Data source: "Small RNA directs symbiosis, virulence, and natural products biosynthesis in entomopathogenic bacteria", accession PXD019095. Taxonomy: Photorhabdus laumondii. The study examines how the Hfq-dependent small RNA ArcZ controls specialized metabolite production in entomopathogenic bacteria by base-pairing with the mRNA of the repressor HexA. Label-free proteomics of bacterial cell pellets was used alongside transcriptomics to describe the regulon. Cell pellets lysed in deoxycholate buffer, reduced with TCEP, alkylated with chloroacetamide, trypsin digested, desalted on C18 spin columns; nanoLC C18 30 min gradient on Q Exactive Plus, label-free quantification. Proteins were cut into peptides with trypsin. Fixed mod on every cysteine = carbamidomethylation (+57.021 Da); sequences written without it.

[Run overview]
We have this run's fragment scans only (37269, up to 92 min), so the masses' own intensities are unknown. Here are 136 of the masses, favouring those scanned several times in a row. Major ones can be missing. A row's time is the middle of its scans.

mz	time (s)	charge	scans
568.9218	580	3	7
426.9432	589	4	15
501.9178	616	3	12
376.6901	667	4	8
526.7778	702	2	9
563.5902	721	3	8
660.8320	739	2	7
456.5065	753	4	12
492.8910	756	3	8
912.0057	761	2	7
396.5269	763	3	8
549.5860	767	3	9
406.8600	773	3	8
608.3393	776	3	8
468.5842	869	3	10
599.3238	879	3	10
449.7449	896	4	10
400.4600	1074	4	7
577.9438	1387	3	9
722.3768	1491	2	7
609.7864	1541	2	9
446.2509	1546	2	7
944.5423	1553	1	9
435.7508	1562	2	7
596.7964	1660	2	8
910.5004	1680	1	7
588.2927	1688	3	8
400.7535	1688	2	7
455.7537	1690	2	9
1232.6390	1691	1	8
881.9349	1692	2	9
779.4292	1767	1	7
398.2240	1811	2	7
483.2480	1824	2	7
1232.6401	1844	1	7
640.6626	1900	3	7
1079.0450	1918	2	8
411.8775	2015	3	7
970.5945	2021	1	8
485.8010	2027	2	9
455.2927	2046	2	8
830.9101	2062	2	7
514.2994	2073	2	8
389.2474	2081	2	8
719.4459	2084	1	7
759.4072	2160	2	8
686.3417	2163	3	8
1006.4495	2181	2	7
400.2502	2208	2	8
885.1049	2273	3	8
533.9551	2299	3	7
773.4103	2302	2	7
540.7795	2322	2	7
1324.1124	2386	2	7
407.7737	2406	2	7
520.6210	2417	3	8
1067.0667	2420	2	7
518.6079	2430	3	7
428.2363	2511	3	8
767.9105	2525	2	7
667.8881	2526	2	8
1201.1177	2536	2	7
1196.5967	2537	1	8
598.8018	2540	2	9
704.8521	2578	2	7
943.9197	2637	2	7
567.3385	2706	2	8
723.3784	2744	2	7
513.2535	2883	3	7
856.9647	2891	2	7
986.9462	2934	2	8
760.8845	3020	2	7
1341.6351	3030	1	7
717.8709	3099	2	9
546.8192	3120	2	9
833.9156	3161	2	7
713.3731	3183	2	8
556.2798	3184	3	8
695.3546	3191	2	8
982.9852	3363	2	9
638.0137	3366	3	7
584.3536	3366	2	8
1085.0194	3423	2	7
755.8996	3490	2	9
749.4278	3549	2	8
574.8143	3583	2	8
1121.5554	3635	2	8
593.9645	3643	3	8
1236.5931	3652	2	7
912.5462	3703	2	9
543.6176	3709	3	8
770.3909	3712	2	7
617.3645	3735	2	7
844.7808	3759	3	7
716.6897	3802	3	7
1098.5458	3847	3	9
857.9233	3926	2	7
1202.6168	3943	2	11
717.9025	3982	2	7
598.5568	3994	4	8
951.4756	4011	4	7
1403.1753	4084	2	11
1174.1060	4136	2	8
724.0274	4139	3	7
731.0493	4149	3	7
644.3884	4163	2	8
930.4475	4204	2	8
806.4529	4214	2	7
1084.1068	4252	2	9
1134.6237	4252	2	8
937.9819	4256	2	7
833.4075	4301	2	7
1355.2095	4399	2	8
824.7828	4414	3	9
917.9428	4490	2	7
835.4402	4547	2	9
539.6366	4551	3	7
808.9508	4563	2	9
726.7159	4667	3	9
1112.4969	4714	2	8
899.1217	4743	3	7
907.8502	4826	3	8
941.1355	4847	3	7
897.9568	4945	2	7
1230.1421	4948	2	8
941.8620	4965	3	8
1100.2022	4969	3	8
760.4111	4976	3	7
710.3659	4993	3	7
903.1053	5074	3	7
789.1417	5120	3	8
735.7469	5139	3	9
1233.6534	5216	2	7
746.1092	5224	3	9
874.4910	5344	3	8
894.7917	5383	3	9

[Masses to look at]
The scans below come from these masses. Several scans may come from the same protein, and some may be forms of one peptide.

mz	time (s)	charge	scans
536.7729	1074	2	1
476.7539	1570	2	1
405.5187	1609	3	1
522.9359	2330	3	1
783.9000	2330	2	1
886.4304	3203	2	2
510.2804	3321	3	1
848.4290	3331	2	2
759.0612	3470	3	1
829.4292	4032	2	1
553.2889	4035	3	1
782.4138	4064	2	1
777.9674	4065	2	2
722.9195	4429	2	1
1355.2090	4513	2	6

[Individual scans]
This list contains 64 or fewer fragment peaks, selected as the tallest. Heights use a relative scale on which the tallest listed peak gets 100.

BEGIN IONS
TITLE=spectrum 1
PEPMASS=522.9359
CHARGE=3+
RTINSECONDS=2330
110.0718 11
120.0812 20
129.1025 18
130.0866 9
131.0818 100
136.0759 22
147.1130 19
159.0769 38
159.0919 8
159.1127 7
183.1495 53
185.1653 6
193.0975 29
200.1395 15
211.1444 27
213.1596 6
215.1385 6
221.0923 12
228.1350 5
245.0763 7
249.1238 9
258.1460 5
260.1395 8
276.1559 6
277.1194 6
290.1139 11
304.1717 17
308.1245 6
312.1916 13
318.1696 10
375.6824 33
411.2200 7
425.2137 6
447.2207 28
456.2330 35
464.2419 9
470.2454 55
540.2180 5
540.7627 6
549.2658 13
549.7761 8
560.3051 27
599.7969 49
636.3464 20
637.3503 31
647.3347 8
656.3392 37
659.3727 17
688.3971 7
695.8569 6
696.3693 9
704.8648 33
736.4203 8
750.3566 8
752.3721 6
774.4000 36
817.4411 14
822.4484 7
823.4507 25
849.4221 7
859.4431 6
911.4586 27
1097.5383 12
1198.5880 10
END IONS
Candidate sequences:
#1 SAPLTWHDVIGNEK: 0.99
Marked peaks:
y1+ 147.1130
y2+ 276.1559
y4+ 447.2207
y5+ 560.3051
y6+ 659.3727
y7+ 774.4000
y8+ 911.4586
y8++ 456.2330
y9+ 1097.5383
y10+ 1198.5880
y10++ 599.7969
y12++ 704.8648
y12+++ 470.2454
b2+ 159.0769
b6+ 656.3392
y1-H2O+ 129.1025
y1-NH3+ 130.0866
y2-H2O+ 258.1460
y9-NH3++ 540.7627
y11-H2O++ 647.3347
y12-H2O++ 695.8569
a2+ 131.0818
a3+ 228.1350
PL-CO internal 183.1495
VI-CO internal 185.1653
PL internal 211.1444
VI internal 213.1596
LT internal 215.1385
PLT internal 312.1916
TWHD internal 540.2180
PLTWHD internal 750.3566
imm(H) 110.0718
imm(W) 159.0919
y12-H2O++ isotope 696.3693

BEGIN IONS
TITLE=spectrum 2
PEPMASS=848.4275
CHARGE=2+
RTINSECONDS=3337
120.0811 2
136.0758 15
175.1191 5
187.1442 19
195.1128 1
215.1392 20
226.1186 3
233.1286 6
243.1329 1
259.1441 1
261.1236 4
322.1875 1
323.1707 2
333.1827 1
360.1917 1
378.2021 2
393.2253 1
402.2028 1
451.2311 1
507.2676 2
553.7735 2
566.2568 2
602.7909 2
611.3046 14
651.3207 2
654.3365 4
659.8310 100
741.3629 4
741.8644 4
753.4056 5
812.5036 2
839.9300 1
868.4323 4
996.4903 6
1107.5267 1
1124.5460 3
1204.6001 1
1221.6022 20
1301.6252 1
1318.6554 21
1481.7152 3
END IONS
Candidate sequences:
#1 TIYPPQQDVFNAFR: 0.99
Marked peaks:
y1+ 175.1191
y2+ 322.1875
y3+ 393.2253
y4+ 507.2676
y5+ 654.3365
y6+ 753.4056
y7+ 868.4323
y8+ 996.4903
y9+ 1124.5460
y10+ 1221.6022
y10++ 611.3046
y11+ 1318.6554
y11++ 659.8310
y12+ 1481.7152
y12++ 741.3629
b2+ 215.1392
b3+ 378.2021
y9-NH3+ 1107.5267
y9-H2O++ 553.7735
y10-NH3++ 602.7909
y11-NH3+ 1301.6252
y11-NH3++ 651.3207
b3-H2O+ 360.1917
a2+ 187.1442
PP internal 195.1128
PQ internal 226.1186
YP-CO internal 233.1286
YP internal 261.1236
PPQ internal 323.1707
PPQQ internal 451.2311
PPQQD internal 566.2568
imm(F) 120.0811
imm(Y) 136.0758
y12++ isotope 741.8644

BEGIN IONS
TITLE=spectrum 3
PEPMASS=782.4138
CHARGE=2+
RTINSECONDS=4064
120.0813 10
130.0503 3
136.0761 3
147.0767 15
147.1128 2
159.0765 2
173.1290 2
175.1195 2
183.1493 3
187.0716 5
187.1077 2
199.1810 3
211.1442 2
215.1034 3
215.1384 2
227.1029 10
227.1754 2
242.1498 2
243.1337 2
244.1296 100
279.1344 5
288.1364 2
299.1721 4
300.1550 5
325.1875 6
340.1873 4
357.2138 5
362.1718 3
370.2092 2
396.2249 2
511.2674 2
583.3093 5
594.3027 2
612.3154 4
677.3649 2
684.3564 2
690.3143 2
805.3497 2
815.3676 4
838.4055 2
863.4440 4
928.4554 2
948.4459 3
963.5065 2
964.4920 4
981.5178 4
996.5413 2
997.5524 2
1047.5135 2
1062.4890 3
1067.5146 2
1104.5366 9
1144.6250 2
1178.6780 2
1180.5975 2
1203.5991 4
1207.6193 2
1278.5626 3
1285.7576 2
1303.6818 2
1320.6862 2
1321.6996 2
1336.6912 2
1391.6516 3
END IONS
Candidate sequences:
#1 QGIAPINWTPELPQ: 0.99
Marked peaks:
y1+ 147.0767
y2+ 244.1296
y3+ 357.2138
y5+ 583.3093
y6+ 684.3564
b3+ 299.1721
b4+ 370.2092
b9+ 981.5178
b11+ 1207.6193
b12+ 1320.6862
y1-NH3+ 130.0503
y2-NH3+ 227.1029
y3-NH3+ 340.1873
b7-NH3+ 677.3649
b8-NH3+ 863.4440
b9-H2O+ 963.5065
b9-NH3+ 964.4920
b12-NH3+ 1303.6818
PI-CO internal 183.1493
PI internal 211.1442
EL-CO internal 215.1384
GIA internal 242.1498
EL internal 243.1337
WT internal 288.1364
PIN internal 325.1875
APIN internal 396.2249
PINW internal 511.2674
PINWT internal 612.3154
b12+ isotope 1321.6996

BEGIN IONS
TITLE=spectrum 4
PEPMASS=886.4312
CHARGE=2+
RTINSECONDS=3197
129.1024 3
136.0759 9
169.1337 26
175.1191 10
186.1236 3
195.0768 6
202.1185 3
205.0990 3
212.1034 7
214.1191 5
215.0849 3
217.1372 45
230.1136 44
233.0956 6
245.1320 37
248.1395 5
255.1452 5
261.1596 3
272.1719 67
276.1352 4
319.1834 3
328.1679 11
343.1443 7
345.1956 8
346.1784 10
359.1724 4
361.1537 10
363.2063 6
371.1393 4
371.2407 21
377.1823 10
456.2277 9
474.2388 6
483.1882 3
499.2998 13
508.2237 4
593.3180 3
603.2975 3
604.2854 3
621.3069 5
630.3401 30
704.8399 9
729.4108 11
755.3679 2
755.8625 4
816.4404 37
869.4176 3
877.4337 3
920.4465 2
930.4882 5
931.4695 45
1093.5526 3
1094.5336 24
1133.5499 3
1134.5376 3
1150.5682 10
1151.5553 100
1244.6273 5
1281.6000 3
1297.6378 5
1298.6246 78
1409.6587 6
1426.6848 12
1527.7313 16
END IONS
Candidate sequences: not identified

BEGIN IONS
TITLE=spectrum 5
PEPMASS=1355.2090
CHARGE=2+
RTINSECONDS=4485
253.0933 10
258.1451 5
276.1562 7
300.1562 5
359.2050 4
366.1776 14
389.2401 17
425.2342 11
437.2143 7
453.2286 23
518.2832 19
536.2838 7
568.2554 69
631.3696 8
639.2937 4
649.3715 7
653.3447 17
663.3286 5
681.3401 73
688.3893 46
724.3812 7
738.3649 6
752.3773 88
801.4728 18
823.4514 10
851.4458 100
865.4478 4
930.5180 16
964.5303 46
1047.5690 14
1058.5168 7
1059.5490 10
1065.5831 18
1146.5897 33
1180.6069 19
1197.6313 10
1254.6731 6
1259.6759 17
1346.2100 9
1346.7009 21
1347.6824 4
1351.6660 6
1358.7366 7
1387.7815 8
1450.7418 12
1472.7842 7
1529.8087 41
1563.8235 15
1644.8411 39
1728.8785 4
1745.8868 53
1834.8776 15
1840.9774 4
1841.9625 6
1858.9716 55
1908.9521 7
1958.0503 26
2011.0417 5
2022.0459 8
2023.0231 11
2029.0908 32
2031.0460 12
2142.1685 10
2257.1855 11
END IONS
Candidate sequences: no reliable match

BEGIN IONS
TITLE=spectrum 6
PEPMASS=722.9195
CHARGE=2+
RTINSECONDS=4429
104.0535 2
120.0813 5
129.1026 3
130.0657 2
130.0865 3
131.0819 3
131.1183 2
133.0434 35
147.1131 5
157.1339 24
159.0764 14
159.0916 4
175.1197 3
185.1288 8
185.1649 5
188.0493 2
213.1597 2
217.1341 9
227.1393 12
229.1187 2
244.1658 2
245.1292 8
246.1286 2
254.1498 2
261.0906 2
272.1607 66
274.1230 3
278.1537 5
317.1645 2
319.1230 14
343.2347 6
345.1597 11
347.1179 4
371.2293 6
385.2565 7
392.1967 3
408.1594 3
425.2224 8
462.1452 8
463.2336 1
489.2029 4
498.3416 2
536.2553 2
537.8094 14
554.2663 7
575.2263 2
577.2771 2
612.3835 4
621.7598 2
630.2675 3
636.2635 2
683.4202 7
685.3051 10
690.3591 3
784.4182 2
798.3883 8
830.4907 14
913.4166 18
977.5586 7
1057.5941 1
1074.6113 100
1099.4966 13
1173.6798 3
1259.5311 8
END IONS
Candidate sequences:
#1 SALVPFFANIPLR: 0.99
Marked peaks:
y1+ 175.1197
y3+ 385.2565
y4+ 498.3416
y5+ 612.3835
y6+ 683.4202
y7+ 830.4907
y8+ 977.5586
y9+ 1074.6113
y9++ 537.8094
y10+ 1173.6798
b2+ 159.0764
b3+ 272.1607
b4+ 371.2293
y9-NH3+ 1057.5941
b3-H2O+ 254.1498
a2+ 131.0819
a3+ 244.1658
a4+ 343.2347
LV-CO internal 185.1649
LV internal 213.1597
PF-CO internal 217.1341
PF internal 245.1292
PFF internal 392.1967
PFFA internal 463.2336
PFFAN internal 577.2771
PFFANI internal 690.3591
imm(F) 120.0813
PF internal isotope 246.1286
Probable co-eluting peptide: ALCWDIMEFMK (2+), giving y1+ 147.1131, b2+ 185.1288, y2+ 278.1537, b3+ 345.1597, y3+ 425.2224, y4+ 554.2663, y5+ 685.3051, y6+ 798.3883, y7+ 913.4166, y8+ 1099.4966, y9+ 1259.5311

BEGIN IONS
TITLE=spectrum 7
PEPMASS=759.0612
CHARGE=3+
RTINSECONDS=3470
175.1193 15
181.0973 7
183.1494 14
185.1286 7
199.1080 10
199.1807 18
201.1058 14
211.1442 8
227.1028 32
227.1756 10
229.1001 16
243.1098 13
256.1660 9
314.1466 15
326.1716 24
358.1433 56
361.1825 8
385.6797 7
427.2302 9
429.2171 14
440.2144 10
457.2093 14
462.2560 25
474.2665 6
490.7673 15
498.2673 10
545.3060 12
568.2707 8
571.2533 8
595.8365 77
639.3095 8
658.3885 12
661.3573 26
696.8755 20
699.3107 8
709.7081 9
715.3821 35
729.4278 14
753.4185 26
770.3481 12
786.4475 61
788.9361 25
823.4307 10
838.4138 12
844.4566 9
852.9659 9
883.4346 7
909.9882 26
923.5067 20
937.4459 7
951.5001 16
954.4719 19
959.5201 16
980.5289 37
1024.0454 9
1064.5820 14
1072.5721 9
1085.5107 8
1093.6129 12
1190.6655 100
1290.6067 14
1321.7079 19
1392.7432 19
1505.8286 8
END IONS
Candidate sequences:
#1 MPEVNQALAMPLGHGALALGER: 0.99
Marked peaks:
y1+ 175.1193
y3+ 361.1825
y3++ 181.0973
y4+ 474.2665
y5+ 545.3060
y6+ 658.3885
y7+ 729.4278
y8+ 786.4475
y9+ 923.5067
y9++ 462.2560
y10+ 980.5289
y10++ 490.7673
y11+ 1093.6129
y12+ 1190.6655
y12++ 595.8365
y13+ 1321.7079
y13++ 661.3573
y14+ 1392.7432
y14++ 696.8755
y15+ 1505.8286
y15++ 753.4185
y16++ 788.9361
y17++ 852.9659
y18++ 909.9882
y19++ 959.5201
y20++ 1024.0454
y21++ 1072.5721
y21+++ 715.3821
b2+ 229.1001
b3+ 358.1433
b4+ 457.2093
b5+ 571.2533
b6+ 699.3107
b7+ 770.3481
b8+ 883.4346
b9+ 954.4719
b10+ 1085.5107
y17-NH3++ 844.4566
b9-NH3+ 937.4459
a2+ 201.1058
a4+ 429.2171
PL-CO internal 183.1494
AL internal 185.1286
PE-CO internal 199.1080
PL internal 211.1442
PE internal 227.1028
NQ internal 243.1098
ALA internal 256.1660
NQA internal 314.1466
PEV internal 326.1716
NQAL internal 427.2302
PEVN internal 440.2144
PEVNQ internal 568.2707
PEVNQA internal 639.3095

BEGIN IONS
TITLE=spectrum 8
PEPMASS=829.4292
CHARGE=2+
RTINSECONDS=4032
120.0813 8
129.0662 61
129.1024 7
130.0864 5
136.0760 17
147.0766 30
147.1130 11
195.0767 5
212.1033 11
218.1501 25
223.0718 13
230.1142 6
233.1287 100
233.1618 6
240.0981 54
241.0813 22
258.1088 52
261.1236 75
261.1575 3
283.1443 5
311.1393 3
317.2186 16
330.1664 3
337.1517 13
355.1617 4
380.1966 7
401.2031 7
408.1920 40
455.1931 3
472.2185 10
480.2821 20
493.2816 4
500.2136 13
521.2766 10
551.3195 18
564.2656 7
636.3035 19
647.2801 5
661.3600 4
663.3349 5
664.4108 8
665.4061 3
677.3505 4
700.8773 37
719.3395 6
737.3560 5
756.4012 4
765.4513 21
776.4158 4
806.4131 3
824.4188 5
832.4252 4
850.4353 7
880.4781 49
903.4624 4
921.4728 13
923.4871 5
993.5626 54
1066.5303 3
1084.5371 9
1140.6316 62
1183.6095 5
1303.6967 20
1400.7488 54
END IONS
Candidate sequences:
#1 EQPYFLDTLAYVAK: 0.99
Marked peaks:
y1+ 147.1130
y2+ 218.1501
y3+ 317.2186
y4+ 480.2821
y5+ 551.3195
y7+ 765.4513
y8+ 880.4781
y9+ 993.5626
y10+ 1140.6316
y11+ 1303.6967
y12+ 1400.7488
y12++ 700.8773
b2+ 258.1088
b3+ 355.1617
y1-H2O+ 129.1024
y1-NH3+ 130.0864
b2-H2O+ 240.0981
b2-NH3+ 241.0813
b3-H2O+ 337.1517
b4-H2O+ 500.2136
b5-H2O+ 647.2801
a2+ 230.1142
PY-CO internal 233.1287
FL-CO internal 233.1618
PY internal 261.1236
FL internal 261.1575
YF-CO internal 283.1443
YF internal 311.1393
LDT internal 330.1664
DTLA internal 401.2031
PYF internal 408.1920
PYFL internal 521.2766
PYFLD internal 636.3035
PYFLDT internal 737.3560
imm(F) 120.0813
imm(Y) 136.0760

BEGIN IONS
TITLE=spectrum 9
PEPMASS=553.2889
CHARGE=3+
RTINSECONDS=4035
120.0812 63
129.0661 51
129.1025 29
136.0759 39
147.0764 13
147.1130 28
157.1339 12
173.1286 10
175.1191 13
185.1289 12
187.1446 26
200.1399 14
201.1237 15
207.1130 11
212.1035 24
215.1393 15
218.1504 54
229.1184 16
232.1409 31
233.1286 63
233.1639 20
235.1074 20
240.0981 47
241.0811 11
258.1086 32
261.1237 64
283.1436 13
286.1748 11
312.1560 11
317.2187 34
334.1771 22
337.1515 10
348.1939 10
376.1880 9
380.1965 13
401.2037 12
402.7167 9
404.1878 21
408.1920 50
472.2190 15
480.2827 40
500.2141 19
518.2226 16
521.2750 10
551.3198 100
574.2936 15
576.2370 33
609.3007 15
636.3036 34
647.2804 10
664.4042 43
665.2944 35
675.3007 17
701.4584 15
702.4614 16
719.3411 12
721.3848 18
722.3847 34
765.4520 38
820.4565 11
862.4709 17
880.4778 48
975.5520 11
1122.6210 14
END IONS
Same neutral mass as scan 8, at another charge and at about the same time. Shared peaks include scan 8's b2+, y1+, y2+, y3+, y4+, y5+, y7+ and y8+.
Candidate sequences:
#1 EQPYFLDTLAYVAK: 0.99
Marked peaks:
y1+ 147.1130
y2+ 218.1504
y3+ 317.2187
y4+ 480.2827
y5+ 551.3198
y6+ 664.4042
y7+ 765.4520
y8+ 880.4778
b2+ 258.1086
b4+ 518.2226
b5+ 665.2944
y1-H2O+ 129.1025
y2-H2O+ 200.1399
y2-NH3+ 201.1237
y8-H2O+ 862.4709
y9-H2O+ 975.5520
y10-H2O+ 1122.6210
b2-H2O+ 240.0981
b2-NH3+ 241.0811
b3-H2O+ 337.1515
b4-H2O+ 500.2141
b5-H2O+ 647.2804
LA-CO internal 157.1339
LA internal 185.1289
TL-CO internal 187.1446
AY-CO internal 207.1130
TL internal 215.1393
LD internal 229.1184
PY-CO internal 233.1286
AY internal 235.1074
PY internal 261.1237
TLA internal 286.1748
AYV internal 334.1771
LAY internal 348.1939
FLD internal 376.1880
DTLA internal 401.2037
PYF internal 408.1920
PYFL internal 521.2750
PYFLD internal 636.3036
imm(F) 120.0812
imm(Y) 136.0759

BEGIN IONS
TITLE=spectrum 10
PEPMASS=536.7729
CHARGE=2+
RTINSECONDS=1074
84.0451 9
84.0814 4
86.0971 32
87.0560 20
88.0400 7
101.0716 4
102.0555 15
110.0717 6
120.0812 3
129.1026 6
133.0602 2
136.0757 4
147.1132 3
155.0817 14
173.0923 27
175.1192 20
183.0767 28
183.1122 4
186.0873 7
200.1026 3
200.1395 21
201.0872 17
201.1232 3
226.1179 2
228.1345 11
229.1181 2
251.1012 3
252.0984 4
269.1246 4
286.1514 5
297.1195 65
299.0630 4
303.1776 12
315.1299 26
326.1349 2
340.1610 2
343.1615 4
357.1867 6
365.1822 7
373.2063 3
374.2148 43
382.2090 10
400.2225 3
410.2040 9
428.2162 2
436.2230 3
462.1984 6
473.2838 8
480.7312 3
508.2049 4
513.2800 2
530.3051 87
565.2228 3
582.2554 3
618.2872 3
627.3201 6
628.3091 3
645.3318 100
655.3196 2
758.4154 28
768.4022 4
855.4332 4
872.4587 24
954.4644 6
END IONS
Candidate sequences: unassigned

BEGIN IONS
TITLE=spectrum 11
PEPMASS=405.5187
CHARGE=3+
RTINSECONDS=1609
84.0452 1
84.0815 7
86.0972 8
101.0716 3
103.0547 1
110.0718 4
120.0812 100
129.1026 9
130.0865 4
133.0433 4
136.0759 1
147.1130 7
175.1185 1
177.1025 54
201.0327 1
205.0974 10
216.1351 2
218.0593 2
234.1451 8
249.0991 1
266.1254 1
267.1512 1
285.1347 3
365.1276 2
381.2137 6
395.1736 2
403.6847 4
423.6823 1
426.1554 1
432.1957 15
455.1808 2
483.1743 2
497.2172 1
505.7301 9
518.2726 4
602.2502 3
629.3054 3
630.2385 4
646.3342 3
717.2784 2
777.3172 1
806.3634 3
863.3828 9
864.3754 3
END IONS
Candidate sequences:
#1 GFFGCQHFSK: 0.99
Marked peaks:
y1+ 147.1130
y2+ 234.1451
y3+ 381.2137
y4+ 518.2726
y5+ 646.3342
y6+ 806.3634
y6++ 403.6847
y7+ 863.3828
y7++ 432.1957
y8++ 505.7301
b2+ 205.0974
y1-H2O+ 129.1026
y1-NH3+ 130.0865
y2-H2O+ 216.1351
y5-NH3+ 629.3054
y6-NH3++ 395.1736
y7-NH3++ 423.6823
y8-NH3++ 497.2172
a2+ 177.1025
GC internal 218.0593
QH internal 266.1254
HF internal 285.1347
FGC internal 365.1276
CQH internal 426.1554
GCQH internal 483.1743
imm(Q-NH3) 84.0452
imm(K-NH3) 84.0815
imm(Q) 101.0716
imm(H) 110.0718
imm(F) 120.0812
imm(C(cam)) 133.0433
y7+ isotope 864.3754

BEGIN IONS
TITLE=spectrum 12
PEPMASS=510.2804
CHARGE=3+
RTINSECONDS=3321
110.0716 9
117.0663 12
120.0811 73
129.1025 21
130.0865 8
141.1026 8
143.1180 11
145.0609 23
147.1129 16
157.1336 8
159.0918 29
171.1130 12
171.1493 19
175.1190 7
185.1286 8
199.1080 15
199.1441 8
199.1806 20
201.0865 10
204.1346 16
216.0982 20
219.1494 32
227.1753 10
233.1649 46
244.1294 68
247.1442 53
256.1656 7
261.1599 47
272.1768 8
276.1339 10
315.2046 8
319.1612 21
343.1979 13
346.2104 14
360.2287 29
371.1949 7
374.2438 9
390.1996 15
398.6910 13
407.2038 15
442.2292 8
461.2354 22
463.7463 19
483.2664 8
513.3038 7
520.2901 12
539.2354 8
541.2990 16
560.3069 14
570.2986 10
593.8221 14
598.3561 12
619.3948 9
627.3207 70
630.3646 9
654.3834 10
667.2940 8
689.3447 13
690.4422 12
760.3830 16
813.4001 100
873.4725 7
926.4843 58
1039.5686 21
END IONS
Candidate sequences:
#1 SGVVFLLWGSHAQK: 0.99
Marked peaks:
y1+ 147.1129
y3+ 346.2104
y4+ 483.2664
y5+ 570.2986
y6+ 627.3207
y7+ 813.4001
y7++ 407.2038
y8+ 926.4843
y8++ 463.7463
y9+ 1039.5686
y9++ 520.2901
y10++ 593.8221
b2+ 145.0609
b3+ 244.1294
b4+ 343.1979
y1-H2O+ 129.1025
y1-NH3+ 130.0865
y7-NH3++ 398.6910
a2+ 117.0663
a4+ 315.2046
VV-CO internal 171.1493
VV internal 199.1441
LL-CO internal 199.1806
VF-CO internal 219.1494
LL internal 227.1753
FL-CO internal 233.1649
VF internal 247.1442
GVV internal 256.1656
FL internal 261.1599
VFL internal 360.2287
FLL internal 374.2438
imm(H) 110.0716
imm(F) 120.0811
imm(W) 159.0918

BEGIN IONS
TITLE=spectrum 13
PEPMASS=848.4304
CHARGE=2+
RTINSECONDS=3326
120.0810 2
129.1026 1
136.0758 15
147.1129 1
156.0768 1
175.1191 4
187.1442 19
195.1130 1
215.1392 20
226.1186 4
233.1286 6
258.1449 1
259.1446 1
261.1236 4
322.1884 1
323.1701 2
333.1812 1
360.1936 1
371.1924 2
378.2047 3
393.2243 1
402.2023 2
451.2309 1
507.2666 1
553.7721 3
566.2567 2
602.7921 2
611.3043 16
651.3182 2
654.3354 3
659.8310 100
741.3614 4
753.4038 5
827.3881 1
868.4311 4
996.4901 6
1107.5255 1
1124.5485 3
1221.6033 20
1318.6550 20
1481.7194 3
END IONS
The same precursor as scan 2 and at about the same time. Recurring here: scan 2's y8+, y9+, y10+, y10++, y11+, y11++, y12+ and y12++.
Candidate sequences:
#1 TIYPPQQDVFNAFR: 0.99
Marked peaks:
y1+ 175.1191
y2+ 322.1884
y3+ 393.2243
y4+ 507.2666
y5+ 654.3354
y6+ 753.4038
y7+ 868.4311
y8+ 996.4901
y9+ 1124.5485
y10+ 1221.6033
y10++ 611.3043
y11+ 1318.6550
y11++ 659.8310
y12+ 1481.7194
y12++ 741.3614
b2+ 215.1392
b3+ 378.2047
y9-NH3+ 1107.5255
y9-H2O++ 553.7721
y10-NH3++ 602.7921
y11-NH3++ 651.3182
b3-H2O+ 360.1936
a2+ 187.1442
PP internal 195.1130
PQ internal 226.1186
YP-CO internal 233.1286
YP internal 261.1236
PPQ internal 323.1701
PPQQ internal 451.2309
PPQQD internal 566.2567
imm(F) 120.0810
imm(Y) 136.0758

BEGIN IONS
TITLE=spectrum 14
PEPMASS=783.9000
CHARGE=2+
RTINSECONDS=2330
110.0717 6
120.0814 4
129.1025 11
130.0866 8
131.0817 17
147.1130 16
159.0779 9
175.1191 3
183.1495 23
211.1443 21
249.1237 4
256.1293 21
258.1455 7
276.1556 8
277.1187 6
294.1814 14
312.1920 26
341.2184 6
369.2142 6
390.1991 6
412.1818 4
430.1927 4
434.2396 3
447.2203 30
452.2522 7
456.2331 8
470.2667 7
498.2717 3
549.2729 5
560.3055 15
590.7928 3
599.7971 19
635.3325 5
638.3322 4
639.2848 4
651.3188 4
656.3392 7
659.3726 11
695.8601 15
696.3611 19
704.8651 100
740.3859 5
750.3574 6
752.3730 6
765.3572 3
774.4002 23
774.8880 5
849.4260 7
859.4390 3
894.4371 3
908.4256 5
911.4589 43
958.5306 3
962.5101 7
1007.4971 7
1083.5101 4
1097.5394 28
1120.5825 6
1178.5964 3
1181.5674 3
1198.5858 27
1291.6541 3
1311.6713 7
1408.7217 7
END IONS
Same neutral mass as scan 1, at another charge and at about the same time. Recurring here: that scan's y6+, y7+, y8+, y8++, y9+, y10+, y10++ and y12++.
Candidate sequences:
#1 SAPLTWHDVIGNEK: 0.99
Marked peaks:
y1+ 147.1130
y2+ 276.1556
y3+ 390.1991
y4+ 447.2203
y5+ 560.3055
y6+ 659.3726
y7+ 774.4002
y8+ 911.4589
y8++ 456.2331
y9+ 1097.5394
y9++ 549.2729
y10+ 1198.5858
y10++ 599.7971
y11+ 1311.6713
y12+ 1408.7217
y12++ 704.8651
y13++ 740.3859
b2+ 159.0779
b3+ 256.1293
b4+ 369.2142
b5+ 470.2667
b6+ 656.3392
b8+ 908.4256
b9+ 1007.4971
b10+ 1120.5825
b12+ 1291.6541
y1-H2O+ 129.1025
y1-NH3+ 130.0866
y2-H2O+ 258.1455
y4-NH3+ 430.1927
y8-NH3+ 894.4371
y10-NH3+ 1181.5674
y10-H2O++ 590.7928
y12-H2O++ 695.8601
b5-H2O+ 452.2522
b6-H2O+ 638.3322
a2+ 131.0817
a4+ 341.2184
parent-H2O++ 774.8880
PL-CO internal 183.1495
PL internal 211.1443
PLT-H2O internal 294.1814
PLT internal 312.1920
PLTW internal 498.2717
PLTWH internal 635.3325
PLTWHD internal 750.3574
imm(H) 110.0717
y12-H2O++ isotope 696.3611

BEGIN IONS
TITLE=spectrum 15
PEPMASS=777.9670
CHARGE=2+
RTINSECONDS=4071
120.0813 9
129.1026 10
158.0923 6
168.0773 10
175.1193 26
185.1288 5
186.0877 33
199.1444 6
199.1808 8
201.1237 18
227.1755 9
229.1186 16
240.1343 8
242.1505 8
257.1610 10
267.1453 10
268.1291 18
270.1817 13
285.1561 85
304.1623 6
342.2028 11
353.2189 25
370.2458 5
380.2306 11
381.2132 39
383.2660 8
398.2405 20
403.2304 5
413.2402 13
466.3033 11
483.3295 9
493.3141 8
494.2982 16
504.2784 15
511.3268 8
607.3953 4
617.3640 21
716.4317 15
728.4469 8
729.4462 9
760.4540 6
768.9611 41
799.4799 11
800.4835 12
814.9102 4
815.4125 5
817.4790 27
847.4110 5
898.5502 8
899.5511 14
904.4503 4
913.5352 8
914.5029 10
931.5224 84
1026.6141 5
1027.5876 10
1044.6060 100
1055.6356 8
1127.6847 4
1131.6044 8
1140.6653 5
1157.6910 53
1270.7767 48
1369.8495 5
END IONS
Candidate sequences:
#1 QGVLLLNTVLTVER: 0.99
Marked peaks:
y1+ 175.1193
y2+ 304.1623
y3+ 403.2304
y4+ 504.2784
y5+ 617.3640
y6+ 716.4317
y7+ 817.4790
y8+ 931.5224
y9+ 1044.6060
y10+ 1157.6910
y11+ 1270.7767
y12+ 1369.8495
b2+ 186.0877
b3+ 285.1561
b4+ 398.2405
b5+ 511.3268
y8-NH3+ 914.5029
y9-NH3+ 1027.5876
y10-NH3+ 1140.6653
b2-H2O+ 168.0773
b3-H2O+ 267.1453
b3-NH3+ 268.1291
b4-H2O+ 380.2306
b4-NH3+ 381.2132
b5-H2O+ 493.3141
b5-NH3+ 494.2982
a2+ 158.0923
a3+ 257.1610
a4+ 370.2458
a5+ 483.3295
parent-H2O++ 768.9611
LL-CO internal 199.1808
TV internal 201.1237
LL internal 227.1755
VE internal 229.1186
GVL internal 270.1817
GVLL internal 383.2660

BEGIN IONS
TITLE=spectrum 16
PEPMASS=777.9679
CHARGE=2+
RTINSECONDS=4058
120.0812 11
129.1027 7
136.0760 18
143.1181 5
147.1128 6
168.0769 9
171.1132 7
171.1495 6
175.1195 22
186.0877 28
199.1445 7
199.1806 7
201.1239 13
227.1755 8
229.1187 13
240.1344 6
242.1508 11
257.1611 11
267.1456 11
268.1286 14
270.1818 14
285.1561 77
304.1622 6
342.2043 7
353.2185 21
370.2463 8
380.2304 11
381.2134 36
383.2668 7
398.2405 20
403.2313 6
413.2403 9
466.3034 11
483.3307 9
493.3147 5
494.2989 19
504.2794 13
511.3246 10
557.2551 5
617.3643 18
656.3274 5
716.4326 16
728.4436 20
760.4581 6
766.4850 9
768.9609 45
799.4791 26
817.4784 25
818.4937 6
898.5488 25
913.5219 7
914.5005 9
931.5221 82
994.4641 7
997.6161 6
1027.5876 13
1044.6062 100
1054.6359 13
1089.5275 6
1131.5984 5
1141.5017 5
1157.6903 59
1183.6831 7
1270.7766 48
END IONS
Same precursor as scan 15 and at about the same time. The peaks in common include scan 15's y4+, y5+, y6+, y7+, y8+, y9+, y10+ and y11+.
Candidate sequences:
#1 QGVLLLNTVLTVER: 0.99
Marked peaks:
y1+ 175.1195
y2+ 304.1622
y3+ 403.2313
y4+ 504.2794
y5+ 617.3643
y6+ 716.4326
y7+ 817.4784
y8+ 931.5221
y9+ 1044.6062
y10+ 1157.6903
y11+ 1270.7766
b2+ 186.0877
b3+ 285.1561
b4+ 398.2405
b5+ 511.3246
y8-NH3+ 914.5005
y9-NH3+ 1027.5876
b2-H2O+ 168.0769
b3-H2O+ 267.1456
b3-NH3+ 268.1286
b4-H2O+ 380.2304
b4-NH3+ 381.2134
b5-H2O+ 493.3147
b5-NH3+ 494.2989
a3+ 257.1611
a4+ 370.2463
a5+ 483.3307
parent-H2O++ 768.9609
LL-CO internal 199.1806
TV internal 201.1239
LL internal 227.1755
VE internal 229.1187
GVL internal 270.1818
GVLL internal 383.2668
y7+ isotope 818.4937

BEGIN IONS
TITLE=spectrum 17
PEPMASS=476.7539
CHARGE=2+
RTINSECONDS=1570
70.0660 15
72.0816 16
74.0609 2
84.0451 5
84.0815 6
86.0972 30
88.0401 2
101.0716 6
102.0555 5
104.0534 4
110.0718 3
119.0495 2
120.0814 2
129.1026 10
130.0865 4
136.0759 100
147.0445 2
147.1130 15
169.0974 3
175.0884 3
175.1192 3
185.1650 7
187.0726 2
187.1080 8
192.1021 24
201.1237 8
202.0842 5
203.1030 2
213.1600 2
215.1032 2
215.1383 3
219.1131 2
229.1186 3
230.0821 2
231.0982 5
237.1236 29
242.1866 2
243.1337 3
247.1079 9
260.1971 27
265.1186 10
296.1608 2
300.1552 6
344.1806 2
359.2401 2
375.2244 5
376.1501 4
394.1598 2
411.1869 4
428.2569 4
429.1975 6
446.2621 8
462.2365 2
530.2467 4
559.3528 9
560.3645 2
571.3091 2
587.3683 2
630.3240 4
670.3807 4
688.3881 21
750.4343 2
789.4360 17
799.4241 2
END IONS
Candidate sequences:
#1 YTELADIK: 0.99
Marked peaks:
y1+ 147.1130
y2+ 260.1971
y3+ 375.2244
y4+ 446.2621
y6+ 688.3881
y7+ 789.4360
b2+ 265.1186
b3+ 394.1598
y1-H2O+ 129.1026
y1-NH3+ 130.0865
y2-H2O+ 242.1866
y4-H2O+ 428.2569
y6-H2O+ 670.3807
b2-H2O+ 247.1079
b3-H2O+ 376.1501
a2+ 237.1236
AD internal 187.0726
DI-CO internal 201.1237
TE-CO internal 203.1030
EL-CO internal 215.1383
DI internal 229.1186
TE internal 231.0982
EL internal 243.1337
LAD internal 300.1552
TEL internal 344.1806
ELAD internal 429.1975
imm(T) 74.0609
imm(E-H2O) 84.0451
imm(K-NH3) 84.0815
imm(L/I) 86.0972
imm(D) 88.0401
imm(E) 102.0555
imm(Y) 136.0759

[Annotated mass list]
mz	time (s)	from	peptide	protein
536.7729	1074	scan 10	unlabelled	-
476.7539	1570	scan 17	YTELADIK	ung
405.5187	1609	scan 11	GFFGCQHFSK	ung
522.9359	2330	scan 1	SAPLTWHDVIGNEK	ung
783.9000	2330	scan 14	SAPLTWHDVIGNEK	ung
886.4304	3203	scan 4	unlabelled	-
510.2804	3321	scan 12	SGVVFLLWGSHAQK	ung
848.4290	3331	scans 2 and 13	TIYPPQQDVFNAFR	ung
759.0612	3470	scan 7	MPEVNQALAMPLGHGALALGER	rfaF
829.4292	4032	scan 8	EQPYFLDTLAYVAK	ung
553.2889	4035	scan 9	EQPYFLDTLAYVAK	ung
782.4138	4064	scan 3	QGIAPINWTPELPQ	ung
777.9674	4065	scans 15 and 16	QGVLLLNTVLTVER	ung
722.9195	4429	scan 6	SALVPFFANIPLR	rfaF
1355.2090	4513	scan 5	unlabelled	-

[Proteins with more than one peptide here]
- Scans 1, 2, 3, 8, 9, 11, 12, 13, 14, 15, 16 and 17: 8 peptides of Uracil-DNA glycosylase (ung, Q7N1U8). These scans cover residues 2-29, 36-57, 117-130, 157-170, 196-205 and 213-226 of its 226 residues.
- Scans 6 and 7: 2 peptides of Lipopolysaccharide heptosyltransferase 2 (rfaF, A0A6L9JLS0). These scans cover residues 48-69 and 93-105 of its 349 residues.